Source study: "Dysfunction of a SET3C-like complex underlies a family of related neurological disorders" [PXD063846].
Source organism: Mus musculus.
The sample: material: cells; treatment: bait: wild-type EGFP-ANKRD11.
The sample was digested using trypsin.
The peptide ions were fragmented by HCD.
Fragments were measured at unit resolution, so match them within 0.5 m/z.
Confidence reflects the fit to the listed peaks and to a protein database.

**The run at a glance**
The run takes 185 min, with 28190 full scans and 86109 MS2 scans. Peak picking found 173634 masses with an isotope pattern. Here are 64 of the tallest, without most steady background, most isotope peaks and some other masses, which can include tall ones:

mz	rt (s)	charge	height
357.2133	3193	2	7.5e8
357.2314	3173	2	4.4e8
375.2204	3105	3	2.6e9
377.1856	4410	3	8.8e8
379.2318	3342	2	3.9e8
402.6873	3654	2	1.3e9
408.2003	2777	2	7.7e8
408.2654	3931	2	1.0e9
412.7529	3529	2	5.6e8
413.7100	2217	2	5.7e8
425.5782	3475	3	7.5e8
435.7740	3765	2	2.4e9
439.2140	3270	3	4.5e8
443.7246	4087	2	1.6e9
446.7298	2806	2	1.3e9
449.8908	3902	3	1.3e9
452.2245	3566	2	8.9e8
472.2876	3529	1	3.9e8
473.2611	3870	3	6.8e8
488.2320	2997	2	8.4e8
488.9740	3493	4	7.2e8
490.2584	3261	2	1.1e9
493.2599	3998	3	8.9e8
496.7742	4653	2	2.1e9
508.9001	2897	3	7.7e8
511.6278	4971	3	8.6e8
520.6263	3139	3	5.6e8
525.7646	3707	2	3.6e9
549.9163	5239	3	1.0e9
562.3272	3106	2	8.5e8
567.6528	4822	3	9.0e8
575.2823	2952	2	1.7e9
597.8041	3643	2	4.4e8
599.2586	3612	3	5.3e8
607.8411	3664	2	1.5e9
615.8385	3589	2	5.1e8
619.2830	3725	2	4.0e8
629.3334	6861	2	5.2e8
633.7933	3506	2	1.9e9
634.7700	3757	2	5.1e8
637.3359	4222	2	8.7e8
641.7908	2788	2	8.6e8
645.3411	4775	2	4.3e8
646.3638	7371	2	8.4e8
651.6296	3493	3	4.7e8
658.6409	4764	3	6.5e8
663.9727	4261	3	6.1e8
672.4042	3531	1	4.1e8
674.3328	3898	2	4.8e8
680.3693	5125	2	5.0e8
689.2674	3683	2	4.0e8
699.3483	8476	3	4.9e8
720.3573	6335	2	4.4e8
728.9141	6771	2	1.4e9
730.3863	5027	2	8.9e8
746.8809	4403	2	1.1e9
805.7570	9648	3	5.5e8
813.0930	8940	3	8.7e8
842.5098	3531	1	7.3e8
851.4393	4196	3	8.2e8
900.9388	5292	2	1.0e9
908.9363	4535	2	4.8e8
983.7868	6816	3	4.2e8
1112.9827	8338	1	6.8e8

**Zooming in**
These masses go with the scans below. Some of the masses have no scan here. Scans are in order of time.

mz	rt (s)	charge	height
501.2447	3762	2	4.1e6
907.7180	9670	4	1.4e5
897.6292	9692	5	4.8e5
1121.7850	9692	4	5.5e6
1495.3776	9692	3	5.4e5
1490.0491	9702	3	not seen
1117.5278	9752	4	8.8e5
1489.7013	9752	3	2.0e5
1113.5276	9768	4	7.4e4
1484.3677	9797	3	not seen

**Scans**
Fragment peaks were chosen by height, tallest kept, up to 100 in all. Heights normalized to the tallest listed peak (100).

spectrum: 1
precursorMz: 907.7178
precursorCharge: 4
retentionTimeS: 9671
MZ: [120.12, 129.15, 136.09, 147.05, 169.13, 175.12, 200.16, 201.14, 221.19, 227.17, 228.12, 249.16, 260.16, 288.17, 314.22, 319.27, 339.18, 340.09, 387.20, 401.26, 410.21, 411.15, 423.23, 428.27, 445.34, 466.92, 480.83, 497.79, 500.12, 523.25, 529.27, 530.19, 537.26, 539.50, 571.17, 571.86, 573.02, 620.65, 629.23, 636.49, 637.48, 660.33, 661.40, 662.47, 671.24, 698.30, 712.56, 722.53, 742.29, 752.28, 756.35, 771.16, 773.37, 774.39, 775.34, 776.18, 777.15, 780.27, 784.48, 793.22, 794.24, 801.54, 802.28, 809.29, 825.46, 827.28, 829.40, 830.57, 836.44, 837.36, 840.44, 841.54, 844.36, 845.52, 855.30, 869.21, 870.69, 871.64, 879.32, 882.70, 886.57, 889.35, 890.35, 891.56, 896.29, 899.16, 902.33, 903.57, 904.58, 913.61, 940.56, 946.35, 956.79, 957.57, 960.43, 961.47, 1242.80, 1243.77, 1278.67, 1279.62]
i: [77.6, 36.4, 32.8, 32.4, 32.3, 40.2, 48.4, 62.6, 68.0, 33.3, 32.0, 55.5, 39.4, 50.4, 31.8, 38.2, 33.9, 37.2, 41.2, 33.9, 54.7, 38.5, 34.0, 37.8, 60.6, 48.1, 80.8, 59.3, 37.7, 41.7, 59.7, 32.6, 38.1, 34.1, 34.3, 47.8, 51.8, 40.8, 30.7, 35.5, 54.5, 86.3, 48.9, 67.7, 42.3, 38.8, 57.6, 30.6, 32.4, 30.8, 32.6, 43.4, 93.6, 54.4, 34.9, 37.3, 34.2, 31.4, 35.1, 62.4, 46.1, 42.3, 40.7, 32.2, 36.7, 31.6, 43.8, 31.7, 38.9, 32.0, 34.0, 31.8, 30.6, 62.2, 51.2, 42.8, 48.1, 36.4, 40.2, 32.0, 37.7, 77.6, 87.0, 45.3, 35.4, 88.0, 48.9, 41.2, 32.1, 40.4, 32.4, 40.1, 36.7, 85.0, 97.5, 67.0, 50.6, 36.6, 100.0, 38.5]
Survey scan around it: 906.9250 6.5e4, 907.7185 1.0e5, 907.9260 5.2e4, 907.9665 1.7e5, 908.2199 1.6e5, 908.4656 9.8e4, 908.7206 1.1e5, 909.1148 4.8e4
Ion assignments: 175.12 (y1 +R); 288.17 (y2 +L); 401.26 (y3 +L); 529.27 (y4 +Q); 660.33 (y5 +M); 773.37 (y6 +I); 886.57 (y7 +L); 1242.80 (y21++); 889.35 (b8); 445.34 (b8++); 960.43 (b9 +A); 120.12 (imm(F)); 136.09 (imm(Y)); 661.40 (y5 M+1); 961.47 (b9 M+1)
Rank 1: LAK[Carbamidomethyl]AAFDDAIAELDTLSEESYKDSTLIMQLLR (doubtful); alternatively [Carbamidomethyl]-LAKAAFDDAIAELDTLSEESYKDSTLIMQLLR (doubtful)
Positional isomers that this scan does not fully resolve.

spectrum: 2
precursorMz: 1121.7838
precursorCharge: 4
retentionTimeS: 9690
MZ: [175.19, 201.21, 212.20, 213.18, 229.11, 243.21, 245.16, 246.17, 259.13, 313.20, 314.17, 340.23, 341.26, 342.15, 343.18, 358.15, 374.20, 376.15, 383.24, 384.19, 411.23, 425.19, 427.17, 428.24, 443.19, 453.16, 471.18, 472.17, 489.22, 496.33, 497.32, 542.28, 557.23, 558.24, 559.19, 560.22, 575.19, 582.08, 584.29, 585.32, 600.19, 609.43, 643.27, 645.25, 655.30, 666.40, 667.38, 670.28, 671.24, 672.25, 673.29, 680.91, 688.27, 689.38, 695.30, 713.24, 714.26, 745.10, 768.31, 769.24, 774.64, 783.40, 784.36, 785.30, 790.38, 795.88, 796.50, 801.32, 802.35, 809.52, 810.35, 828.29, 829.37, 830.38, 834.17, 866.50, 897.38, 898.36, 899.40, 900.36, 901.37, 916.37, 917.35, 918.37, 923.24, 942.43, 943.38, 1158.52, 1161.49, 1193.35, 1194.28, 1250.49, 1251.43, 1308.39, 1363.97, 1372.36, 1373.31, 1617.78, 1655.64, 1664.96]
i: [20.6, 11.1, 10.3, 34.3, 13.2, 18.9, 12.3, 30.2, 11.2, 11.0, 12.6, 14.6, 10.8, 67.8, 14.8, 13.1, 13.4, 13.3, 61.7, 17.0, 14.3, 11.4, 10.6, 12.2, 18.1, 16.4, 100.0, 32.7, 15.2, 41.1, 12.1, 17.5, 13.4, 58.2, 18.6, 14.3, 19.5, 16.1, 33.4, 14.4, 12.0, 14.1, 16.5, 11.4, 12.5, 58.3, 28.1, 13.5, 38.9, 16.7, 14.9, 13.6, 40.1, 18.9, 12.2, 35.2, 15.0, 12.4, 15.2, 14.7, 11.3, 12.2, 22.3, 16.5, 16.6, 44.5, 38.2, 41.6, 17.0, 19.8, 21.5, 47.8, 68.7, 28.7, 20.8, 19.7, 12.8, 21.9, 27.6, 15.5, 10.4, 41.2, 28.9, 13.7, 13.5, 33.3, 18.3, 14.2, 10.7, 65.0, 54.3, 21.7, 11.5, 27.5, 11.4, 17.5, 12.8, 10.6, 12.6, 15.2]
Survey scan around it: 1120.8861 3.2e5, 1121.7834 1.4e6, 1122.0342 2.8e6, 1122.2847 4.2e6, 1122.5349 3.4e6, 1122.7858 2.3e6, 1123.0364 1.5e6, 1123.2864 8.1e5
Ion assignments: 175.19 (y1 +R); 246.17 (y2 +A); 383.24 (y3 +H); 496.33 (y4 +I); 609.43 (y5 +L); 666.40 (y6 +G); 829.37 (y7 +Y); 942.43 (y8 +L); 645.25 (y11++ +AEM[Oxidation]); 680.91 (y12++ +A); 1617.78 (y14 +EQ); 809.52 (y14++); 1193.35 (y21++); 795.88 (y21+++); 1372.36 (y24++ +EDN); 313.20 (b3 +QAL); 428.24 (b4 +D); 575.19 (b5 +M[Oxidation]); 688.27 (b6 +I); 801.32 (b7 +L); 916.37 (b8 +D); 1158.52 (b10 +LE); 229.11 (y2-NH3); 557.23 (b5-H2O); 670.28 (b6-H2O); 671.24 (b6-NH3); 783.40 (b7-H2O); 784.36 (b7-NH3); 898.36 (b8-H2O); 899.40 (b8-NH3); 384.19 (y3 M+1); 497.32 (y4 M+1); 667.38 (y6 M+1); 672.25 (b6-NH3 M+1); 689.38 (b6 M+1); 802.35 (b7 M+1); 830.38 (y7 M+1); 900.36 (b8-NH3 M+1); 917.35 (b8 M+1); 943.38 (y8 M+1)
Rank 1: QALDM[Oxidation]ILDLEPDEELEDNPNQSDLIEQAAEM[Oxidation]LYGLIHAR (confident)

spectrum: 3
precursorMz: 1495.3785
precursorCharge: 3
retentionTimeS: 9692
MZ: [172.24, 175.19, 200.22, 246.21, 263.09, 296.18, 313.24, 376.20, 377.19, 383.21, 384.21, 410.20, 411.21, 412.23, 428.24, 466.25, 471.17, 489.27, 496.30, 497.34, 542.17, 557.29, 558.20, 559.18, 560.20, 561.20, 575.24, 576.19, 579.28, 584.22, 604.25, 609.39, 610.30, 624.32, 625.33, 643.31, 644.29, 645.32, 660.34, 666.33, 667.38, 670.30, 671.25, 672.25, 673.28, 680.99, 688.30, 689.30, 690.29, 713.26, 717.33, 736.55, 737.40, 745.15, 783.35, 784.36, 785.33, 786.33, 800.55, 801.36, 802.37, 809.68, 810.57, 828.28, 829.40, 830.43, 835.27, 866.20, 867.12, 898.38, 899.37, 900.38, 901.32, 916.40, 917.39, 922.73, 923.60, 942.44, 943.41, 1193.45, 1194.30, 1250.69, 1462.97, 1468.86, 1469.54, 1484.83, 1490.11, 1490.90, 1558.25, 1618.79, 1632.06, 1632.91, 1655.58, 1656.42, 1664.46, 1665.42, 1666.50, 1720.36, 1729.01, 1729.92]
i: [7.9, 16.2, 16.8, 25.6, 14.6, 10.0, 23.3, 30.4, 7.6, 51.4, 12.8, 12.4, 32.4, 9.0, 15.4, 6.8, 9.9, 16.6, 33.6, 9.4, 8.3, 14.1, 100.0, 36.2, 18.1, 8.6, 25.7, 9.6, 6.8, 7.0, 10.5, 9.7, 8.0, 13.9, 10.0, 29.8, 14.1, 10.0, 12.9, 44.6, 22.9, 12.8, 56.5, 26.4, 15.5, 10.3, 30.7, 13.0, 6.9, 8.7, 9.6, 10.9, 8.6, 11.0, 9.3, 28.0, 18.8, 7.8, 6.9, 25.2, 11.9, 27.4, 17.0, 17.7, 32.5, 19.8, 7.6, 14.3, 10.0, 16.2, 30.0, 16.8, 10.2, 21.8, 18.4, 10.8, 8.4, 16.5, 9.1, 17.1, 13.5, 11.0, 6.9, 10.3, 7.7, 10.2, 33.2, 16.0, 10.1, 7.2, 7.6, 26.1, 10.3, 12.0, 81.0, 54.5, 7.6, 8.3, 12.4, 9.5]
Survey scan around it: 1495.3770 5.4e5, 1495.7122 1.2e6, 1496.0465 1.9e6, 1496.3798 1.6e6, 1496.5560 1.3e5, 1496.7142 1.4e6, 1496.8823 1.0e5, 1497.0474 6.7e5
Same neutral mass as scan 2, at another charge and at about the same time. The peaks in common include scan 2's y2, y3, y4, y5, y6, y7, y8 and y12++.
Ion assignments: 175.19 (y1 +R); 246.21 (y2 +A); 383.21 (y3 +H); 496.30 (y4 +I); 609.39 (y5 +L); 666.33 (y6 +G); 829.40 (y7 +Y); 942.44 (y8 +L); 680.99 (y12++); 200.22 (b2 +QA); 313.24 (b3 +L); 428.24 (b4 +D); 575.24 (b5 +M[Oxidation]); 688.30 (b6 +I); 801.36 (b7 +L); 916.40 (b8 +D); 296.18 (b3-NH3); 410.20 (b4-H2O); 411.21 (b4-NH3); 557.29 (b5-H2O); 558.20 (b5-NH3); 670.30 (b6-H2O); 671.25 (b6-NH3); 783.35 (b7-H2O); 784.36 (b7-NH3); 898.38 (b8-H2O); 899.37 (b8-NH3); 172.24 (a2); 660.34 (a6); 384.21 (y3 M+1); 412.23 (b4-NH3 M+1); 497.34 (y4 M+1); 559.18 (b5-NH3 M+1); 576.19 (b5 M+1); 667.38 (y6 M+1); 672.25 (b6-NH3 M+1); 689.30 (b6 M+1); 802.37 (b7 M+1); 830.43 (y7 M+1); 900.38 (b8-NH3 M+1); 943.41 (y8 M+1)
Rank 1: QALDM[Oxidation]ILDLEPDEELEDNPNQSDLIEQAAEM[Oxidation]LYGLIHAR (confident)

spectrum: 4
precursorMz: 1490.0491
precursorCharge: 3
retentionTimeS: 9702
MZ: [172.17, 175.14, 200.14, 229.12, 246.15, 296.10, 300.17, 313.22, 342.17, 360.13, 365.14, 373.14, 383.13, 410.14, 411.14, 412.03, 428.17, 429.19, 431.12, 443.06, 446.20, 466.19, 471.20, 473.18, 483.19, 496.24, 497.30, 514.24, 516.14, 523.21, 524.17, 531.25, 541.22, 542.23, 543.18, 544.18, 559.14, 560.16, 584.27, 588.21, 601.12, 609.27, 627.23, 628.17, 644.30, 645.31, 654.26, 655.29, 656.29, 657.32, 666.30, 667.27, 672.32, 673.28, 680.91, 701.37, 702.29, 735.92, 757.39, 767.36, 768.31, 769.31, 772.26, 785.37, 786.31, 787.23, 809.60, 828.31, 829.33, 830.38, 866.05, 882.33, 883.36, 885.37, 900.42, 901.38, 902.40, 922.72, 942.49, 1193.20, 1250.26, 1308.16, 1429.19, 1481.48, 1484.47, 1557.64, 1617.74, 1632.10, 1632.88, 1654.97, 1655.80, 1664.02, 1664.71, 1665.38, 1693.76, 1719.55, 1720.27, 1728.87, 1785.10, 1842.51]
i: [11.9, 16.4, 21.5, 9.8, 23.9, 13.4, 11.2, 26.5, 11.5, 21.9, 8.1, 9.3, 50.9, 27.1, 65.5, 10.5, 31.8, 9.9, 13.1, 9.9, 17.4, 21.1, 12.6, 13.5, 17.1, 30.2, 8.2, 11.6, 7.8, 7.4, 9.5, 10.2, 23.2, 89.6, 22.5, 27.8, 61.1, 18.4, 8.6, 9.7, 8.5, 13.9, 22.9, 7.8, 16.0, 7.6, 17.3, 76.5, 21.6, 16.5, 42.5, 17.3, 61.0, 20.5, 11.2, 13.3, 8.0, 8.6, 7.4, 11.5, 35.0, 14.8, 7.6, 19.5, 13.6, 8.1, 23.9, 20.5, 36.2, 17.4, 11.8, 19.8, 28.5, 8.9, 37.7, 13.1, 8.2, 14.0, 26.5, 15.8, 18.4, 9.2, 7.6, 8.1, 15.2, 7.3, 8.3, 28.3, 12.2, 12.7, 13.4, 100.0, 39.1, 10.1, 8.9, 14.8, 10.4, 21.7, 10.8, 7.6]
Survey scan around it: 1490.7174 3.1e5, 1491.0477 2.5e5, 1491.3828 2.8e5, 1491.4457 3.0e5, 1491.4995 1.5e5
Against scan 2, this peptide measures about 15.98 Da lighter. Shared peaks include that scan's y5, y6, y7, y8, y12++, y14, y14++ and y21++. Moved by the same mass: that scan's b5 to 559.14, b6 to 672.32, b7 to 785.37, b8 to 900.42.
Ion assignments: 175.14 (y1 +R); 246.15 (y2 +A); 383.13 (y3 +H); 496.24 (y4 +I); 609.27 (y5 +L); 666.30 (y6 +G); 829.33 (y7 +Y); 942.49 (y8 +L); 680.91 (y12++); 1617.74 (y14 +EQ); 809.60 (y14++); 1193.20 (y21++); 1250.26 (y22++ +N); 1429.19 (y25++ +LED); 1557.64 (y27++ +EE); 1664.02 (y29++ +PD); 1785.10 (y31++ +LE); 1842.51 (y32++ +D); 200.14 (b2 +QA); 313.22 (b3 +L); 428.17 (b4 +D); 559.14 (b5 +M); 672.32 (b6 +I); 785.37 (b7 +L); 900.42 (b8 +D); 229.12 (y2-NH3); 365.14 (y3-H2O); 296.10 (b3-NH3); 410.14 (b4-H2O); 411.14 (b4-NH3); 541.22 (b5-H2O); 542.23 (b5-NH3); 654.26 (b6-H2O); 655.29 (b6-NH3); 767.36 (b7-H2O); 768.31 (b7-NH3); 882.33 (b8-H2O); 883.36 (b8-NH3); 531.25 (a5); 644.30 (a6); 757.39 (a7); 866.05 (y15++ or y23-H2O+++); 412.03 (b4-NH3 M+1); 429.19 (b4 M+1); 497.30 (y4 M+1); 543.18 (b5-NH3 M+1); 560.16 (b5 M+1); 656.29 (b6-NH3 M+1); 667.27 (y6 M+1); 673.28 (b6 M+1); 769.31 (b7-NH3 M+1); 830.38 (y7 M+1); 901.38 (b8 M+1)
Rank 1: QALDMILDLEPDEELEDNPNQSDLIEQAAEM[Oxidation]LYGLIHAR (confident)

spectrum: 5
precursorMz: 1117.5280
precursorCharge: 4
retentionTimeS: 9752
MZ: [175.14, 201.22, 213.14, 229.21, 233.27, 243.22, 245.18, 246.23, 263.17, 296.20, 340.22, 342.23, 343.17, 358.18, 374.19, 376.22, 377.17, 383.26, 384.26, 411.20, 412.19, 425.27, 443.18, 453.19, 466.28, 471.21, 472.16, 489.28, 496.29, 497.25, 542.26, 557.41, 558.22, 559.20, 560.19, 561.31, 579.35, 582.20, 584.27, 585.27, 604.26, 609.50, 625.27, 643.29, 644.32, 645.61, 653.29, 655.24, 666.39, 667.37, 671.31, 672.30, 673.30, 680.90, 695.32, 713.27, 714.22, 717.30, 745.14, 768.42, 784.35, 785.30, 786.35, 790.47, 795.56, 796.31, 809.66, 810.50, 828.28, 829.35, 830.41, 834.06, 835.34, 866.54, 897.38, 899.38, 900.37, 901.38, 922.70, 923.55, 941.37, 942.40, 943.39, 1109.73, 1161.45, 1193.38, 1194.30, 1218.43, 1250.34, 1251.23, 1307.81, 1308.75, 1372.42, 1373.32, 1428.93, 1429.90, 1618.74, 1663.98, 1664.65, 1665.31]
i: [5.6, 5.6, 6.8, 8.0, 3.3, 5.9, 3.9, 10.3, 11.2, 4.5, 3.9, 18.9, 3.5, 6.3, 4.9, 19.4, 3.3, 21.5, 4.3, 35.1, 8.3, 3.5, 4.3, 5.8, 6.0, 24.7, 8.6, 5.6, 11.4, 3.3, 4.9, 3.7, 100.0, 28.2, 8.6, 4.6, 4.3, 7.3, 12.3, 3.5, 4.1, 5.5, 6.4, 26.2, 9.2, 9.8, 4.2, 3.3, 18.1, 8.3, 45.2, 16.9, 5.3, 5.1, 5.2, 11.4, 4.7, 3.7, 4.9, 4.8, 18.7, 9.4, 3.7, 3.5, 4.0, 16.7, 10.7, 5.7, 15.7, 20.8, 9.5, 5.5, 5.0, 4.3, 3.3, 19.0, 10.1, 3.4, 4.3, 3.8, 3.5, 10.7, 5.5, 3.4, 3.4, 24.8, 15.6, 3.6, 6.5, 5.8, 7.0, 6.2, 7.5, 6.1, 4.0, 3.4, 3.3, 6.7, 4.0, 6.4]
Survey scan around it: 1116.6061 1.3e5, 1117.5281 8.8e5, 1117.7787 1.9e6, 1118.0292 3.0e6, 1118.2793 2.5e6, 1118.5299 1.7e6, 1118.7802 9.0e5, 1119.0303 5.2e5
Against scan 4, the neutral mass is about 1.04 Da lighter. Recurring here: scan 4's y6, y7, y8, y12++, y14++, y21++, y22++ and y29++.
Ion assignments: 175.14 (y1 +R); 246.23 (y2 +A); 383.26 (y3 +H); 496.29 (y4 +I); 609.50 (y5 +L); 666.39 (y6 +G); 829.35 (y7 +Y); 942.40 (y8 +L); 645.61 (y11++ +AEM[Oxidation]); 680.90 (y12++ +A); 809.66 (y14++ +EQ); 1193.38 (y21++); 1250.34 (y22++ +N); 1307.81 (y23++ +D); 1663.98 (y29++); 296.20 (b3 +[Gln->pyro-Glu]-QAL); 411.20 (b4 +D); 558.22 (b5 +M[Oxidation]); 671.31 (b6 +I); 784.35 (b7 +L); 899.38 (b8 +D); 653.29 (b6-H2O); 643.29 (a6); 384.26 (y3 M+1); 412.19 (b4 M+1); 497.25 (y4 M+1); 559.20 (b5 M+1); 667.37 (y6 M+1); 672.30 (b6 M+1); 785.30 (b7 M+1); 830.41 (y7 M+1); 900.37 (b8 M+1); 943.39 (y8 M+1)
Rank 1: [Gln->pyro-Glu]-QALDM[Oxidation]ILDLEPDEELEDNPNQSDLIEQAAEM[Oxidation]LYGLIHAR (confident)

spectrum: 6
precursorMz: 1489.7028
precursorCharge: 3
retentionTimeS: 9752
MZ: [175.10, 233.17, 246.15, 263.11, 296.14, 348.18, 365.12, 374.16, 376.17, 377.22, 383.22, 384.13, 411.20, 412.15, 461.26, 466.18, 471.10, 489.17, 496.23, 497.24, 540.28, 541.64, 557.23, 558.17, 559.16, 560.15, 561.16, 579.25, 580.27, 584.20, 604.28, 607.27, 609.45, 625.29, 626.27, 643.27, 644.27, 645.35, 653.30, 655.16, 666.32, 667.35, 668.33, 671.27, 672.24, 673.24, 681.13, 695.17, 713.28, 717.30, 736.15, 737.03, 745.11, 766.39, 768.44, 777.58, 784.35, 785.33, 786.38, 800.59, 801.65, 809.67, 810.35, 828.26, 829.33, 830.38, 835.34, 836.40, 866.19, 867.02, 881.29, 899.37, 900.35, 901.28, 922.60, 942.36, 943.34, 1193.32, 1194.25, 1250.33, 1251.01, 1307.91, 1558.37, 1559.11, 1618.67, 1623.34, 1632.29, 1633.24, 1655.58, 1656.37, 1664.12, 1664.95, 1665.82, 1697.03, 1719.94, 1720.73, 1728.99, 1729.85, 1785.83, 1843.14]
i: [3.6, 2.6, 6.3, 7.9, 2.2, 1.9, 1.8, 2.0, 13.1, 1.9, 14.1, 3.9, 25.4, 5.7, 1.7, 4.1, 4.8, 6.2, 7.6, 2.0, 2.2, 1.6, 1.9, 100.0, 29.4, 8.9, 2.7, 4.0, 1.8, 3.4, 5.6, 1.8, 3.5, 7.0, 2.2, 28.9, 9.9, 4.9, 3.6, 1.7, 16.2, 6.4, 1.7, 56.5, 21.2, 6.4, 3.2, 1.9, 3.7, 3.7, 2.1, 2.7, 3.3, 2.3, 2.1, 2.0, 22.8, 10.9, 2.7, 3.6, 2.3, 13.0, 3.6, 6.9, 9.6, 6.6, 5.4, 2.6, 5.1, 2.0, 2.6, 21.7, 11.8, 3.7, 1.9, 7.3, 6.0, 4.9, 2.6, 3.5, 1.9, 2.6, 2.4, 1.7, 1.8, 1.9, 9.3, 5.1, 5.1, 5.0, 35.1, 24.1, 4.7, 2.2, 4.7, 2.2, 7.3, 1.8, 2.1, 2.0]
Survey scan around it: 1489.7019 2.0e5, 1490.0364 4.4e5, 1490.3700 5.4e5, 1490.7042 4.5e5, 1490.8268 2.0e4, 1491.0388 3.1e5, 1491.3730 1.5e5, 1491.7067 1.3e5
Same neutral mass as scan 5, in a different charge state and at about the same time. Shared peaks include scan 5's y3, y4, y5, y6, y7, y8, y14++ and y29++.
Ion assignments: 175.10 (y1 +R); 246.15 (y2 +A); 383.22 (y3 +H); 496.23 (y4 +I); 609.45 (y5 +L); 666.32 (y6 +G); 829.33 (y7 +Y); 942.36 (y8 +L); 809.67 (y14++); 1664.12 (y29++); 296.14 (b3 +[Gln->pyro-Glu]-QAL); 411.20 (b4 +D); 558.17 (b5 +M[Oxidation]); 671.27 (b6 +I); 784.35 (b7 +L); 899.37 (b8 +D); 653.30 (b6-H2O); 766.39 (b7-H2O); 881.29 (b8-H2O); 643.27 (a6); 384.13 (y3 M+1); 412.15 (b4 M+1); 497.24 (y4 M+1); 559.16 (b5 M+1); 667.35 (y6 M+1); 672.24 (b6 M+1); 785.33 (b7 M+1); 830.38 (y7 M+1); 900.35 (b8 M+1)
Rank 1: [Gln->pyro-Glu]-QALDM[Oxidation]ILDLEPDEELEDNPNQSDLIEQAAEM[Oxidation]LYGLIHAR (confident)

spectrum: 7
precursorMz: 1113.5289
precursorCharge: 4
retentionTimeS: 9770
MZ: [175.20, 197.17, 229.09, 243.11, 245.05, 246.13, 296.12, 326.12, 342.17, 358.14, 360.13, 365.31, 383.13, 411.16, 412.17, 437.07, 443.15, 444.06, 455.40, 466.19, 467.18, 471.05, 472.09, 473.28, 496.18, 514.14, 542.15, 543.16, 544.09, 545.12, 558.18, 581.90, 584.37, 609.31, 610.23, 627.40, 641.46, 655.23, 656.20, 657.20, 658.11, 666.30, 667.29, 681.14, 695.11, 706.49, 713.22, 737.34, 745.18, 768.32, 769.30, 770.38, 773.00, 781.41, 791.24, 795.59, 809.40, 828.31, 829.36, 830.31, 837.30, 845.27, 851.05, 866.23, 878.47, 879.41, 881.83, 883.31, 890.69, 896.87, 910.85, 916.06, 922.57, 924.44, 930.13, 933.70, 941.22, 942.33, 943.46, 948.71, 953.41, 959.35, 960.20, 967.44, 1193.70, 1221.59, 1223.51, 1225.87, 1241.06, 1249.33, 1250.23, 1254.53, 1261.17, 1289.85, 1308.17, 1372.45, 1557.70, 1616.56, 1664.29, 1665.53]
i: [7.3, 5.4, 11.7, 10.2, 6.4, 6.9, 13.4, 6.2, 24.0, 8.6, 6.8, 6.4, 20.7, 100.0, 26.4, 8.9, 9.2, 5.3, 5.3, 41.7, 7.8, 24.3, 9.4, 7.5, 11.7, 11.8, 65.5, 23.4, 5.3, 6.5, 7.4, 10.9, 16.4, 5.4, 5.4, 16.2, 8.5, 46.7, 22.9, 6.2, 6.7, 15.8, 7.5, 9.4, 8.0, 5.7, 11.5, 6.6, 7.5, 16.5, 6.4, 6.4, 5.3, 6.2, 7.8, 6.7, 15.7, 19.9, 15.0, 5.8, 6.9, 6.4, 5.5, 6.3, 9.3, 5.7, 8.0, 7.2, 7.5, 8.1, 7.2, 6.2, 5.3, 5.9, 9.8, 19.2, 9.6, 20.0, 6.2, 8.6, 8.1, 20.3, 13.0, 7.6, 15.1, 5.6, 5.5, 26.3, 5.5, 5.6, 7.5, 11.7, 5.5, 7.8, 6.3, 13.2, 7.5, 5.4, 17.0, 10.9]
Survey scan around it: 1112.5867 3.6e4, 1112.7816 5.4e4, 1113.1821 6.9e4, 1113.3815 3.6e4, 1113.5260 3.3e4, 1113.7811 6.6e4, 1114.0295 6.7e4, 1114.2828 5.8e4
Against scan 5, this peptide measures about 16.00 Da lighter. Recurring here: scan 5's y3, y4, y5, y6, y7, y8, y14++ and y22++. Shifted by that mass: that scan's b5 to 542.15, b6 to 655.23, b7 to 768.32, b8 to 883.31.
Ion assignments: 246.13 (y2 +AR); 383.13 (y3 +H); 496.18 (y4 +I); 609.31 (y5 +L); 666.30 (y6 +G); 829.36 (y7 +Y); 942.33 (y8 +L); 809.40 (y14++); 922.57 (y16++ +LI); 1250.23 (y22++); 1372.45 (y24++ +ED); 1557.70 (y27++ +EEL); 296.12 (b3 +[Gln->pyro-Glu]-QAL); 411.16 (b4 +D); 542.15 (b5 +M); 655.23 (b6 +I); 768.32 (b7 +L); 883.31 (b8 +D); 229.09 (y2-NH3); 924.44 (y8-H2O); 1241.06 (y22-H2O++); 514.14 (a5); 412.17 (b4 M+1); 543.16 (b5 M+1); 656.20 (b6 M+1); 667.29 (y6 M+1); 769.30 (b7 M+1); 830.31 (y7 M+1); 943.46 (y8 M+1)
Rank 1: [Gln->pyro-Glu]-QALDMILDLEPDEELEDNPNQSDLIEQAAEM[Oxidation]LYGLIHAR (confident)

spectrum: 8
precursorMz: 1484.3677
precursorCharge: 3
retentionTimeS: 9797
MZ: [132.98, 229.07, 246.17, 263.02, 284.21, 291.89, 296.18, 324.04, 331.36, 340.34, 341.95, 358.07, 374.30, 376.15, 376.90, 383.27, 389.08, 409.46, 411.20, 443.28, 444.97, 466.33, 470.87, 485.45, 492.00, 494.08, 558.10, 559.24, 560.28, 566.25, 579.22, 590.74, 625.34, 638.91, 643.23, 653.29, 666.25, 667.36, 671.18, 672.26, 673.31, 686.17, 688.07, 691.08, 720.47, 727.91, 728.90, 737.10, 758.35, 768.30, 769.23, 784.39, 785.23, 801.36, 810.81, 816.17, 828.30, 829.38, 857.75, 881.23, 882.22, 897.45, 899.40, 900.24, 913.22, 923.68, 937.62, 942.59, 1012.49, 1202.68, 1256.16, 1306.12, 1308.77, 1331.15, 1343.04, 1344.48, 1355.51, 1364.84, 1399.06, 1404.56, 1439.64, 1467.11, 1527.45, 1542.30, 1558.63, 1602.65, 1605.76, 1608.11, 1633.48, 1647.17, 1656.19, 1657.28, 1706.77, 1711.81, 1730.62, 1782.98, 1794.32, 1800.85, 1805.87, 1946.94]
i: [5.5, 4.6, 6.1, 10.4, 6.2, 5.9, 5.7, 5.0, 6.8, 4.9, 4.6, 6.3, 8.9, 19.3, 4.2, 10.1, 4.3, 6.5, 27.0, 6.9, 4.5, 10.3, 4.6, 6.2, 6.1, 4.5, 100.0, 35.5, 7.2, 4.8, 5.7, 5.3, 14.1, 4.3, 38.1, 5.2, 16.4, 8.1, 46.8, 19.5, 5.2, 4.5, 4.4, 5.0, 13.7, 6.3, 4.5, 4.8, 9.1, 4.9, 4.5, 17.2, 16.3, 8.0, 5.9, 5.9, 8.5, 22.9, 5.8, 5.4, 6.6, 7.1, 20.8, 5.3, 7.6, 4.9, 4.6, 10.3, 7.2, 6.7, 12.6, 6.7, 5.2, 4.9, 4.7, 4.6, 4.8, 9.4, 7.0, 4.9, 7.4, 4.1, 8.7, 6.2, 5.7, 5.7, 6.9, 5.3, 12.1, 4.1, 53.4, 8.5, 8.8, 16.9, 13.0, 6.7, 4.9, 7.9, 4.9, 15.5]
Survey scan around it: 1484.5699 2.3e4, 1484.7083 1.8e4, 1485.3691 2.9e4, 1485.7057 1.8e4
The same neutral mass as scan 7, in a different charge state and at about the same time. A modification may sit on another residue here, which would move the fragments between the two sites. The peaks in common include scan 7's b3, b4, y2, y3, y6, y7 and y8.
Ion assignments: 246.17 (y2 +AR); 383.27 (y3 +H); 666.25 (y6 +GLI); 829.38 (y7 +Y); 942.59 (y8 +L); 737.10 (y13++); 801.36 (y14++ +E); 720.47 (y19+++); 758.35 (y20+++ +N); 1656.19 (y29++); 296.18 (b3 +[Gln->pyro-Glu]-QAL); 411.20 (b4 +D); 558.10 (b5 +M[Oxidation]); 671.18 (b6 +I); 784.39 (b7 +L); 899.40 (b8 +D); 1012.49 (b9 +L); 229.07 (y2-NH3); 653.29 (b6-H2O); 1706.77 (b15-H2O); 643.23 (a6); 559.24 (b5 M+1); 667.36 (y6 M+1); 672.26 (b6 M+1); 900.24 (b8 M+1)
Rank 1: [Gln->pyro-Glu]-QALDM[Oxidation]ILDLEPDEELEDNPNQSDLIEQAAEMLYGLIHAR (fairly confident)

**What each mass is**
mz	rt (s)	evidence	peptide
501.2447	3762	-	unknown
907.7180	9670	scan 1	LAK[Carbamidomethyl]AAFDDAIAELDTLSEESYKDSTLIMQLLR (only a guess)
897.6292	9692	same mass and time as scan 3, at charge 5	QALDM[Oxidation]ILDLEPDEELEDNPNQSDLIEQAAEM[Oxidation]LYGLIHAR
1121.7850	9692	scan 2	QALDM[Oxidation]ILDLEPDEELEDNPNQSDLIEQAAEM[Oxidation]LYGLIHAR
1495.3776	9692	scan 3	QALDM[Oxidation]ILDLEPDEELEDNPNQSDLIEQAAEM[Oxidation]LYGLIHAR
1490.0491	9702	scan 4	QALDMILDLEPDEELEDNPNQSDLIEQAAEM[Oxidation]LYGLIHAR
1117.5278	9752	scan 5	[Gln->pyro-Glu]-QALDM[Oxidation]ILDLEPDEELEDNPNQSDLIEQAAEM[Oxidation]LYGLIHAR
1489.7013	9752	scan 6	[Gln->pyro-Glu]-QALDM[Oxidation]ILDLEPDEELEDNPNQSDLIEQAAEM[Oxidation]LYGLIHAR
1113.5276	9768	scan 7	[Gln->pyro-Glu]-QALDMILDLEPDEELEDNPNQSDLIEQAAEM[Oxidation]LYGLIHAR
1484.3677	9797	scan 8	[Gln->pyro-Glu]-QALDM[Oxidation]ILDLEPDEELEDNPNQSDLIEQAAEMLYGLIHAR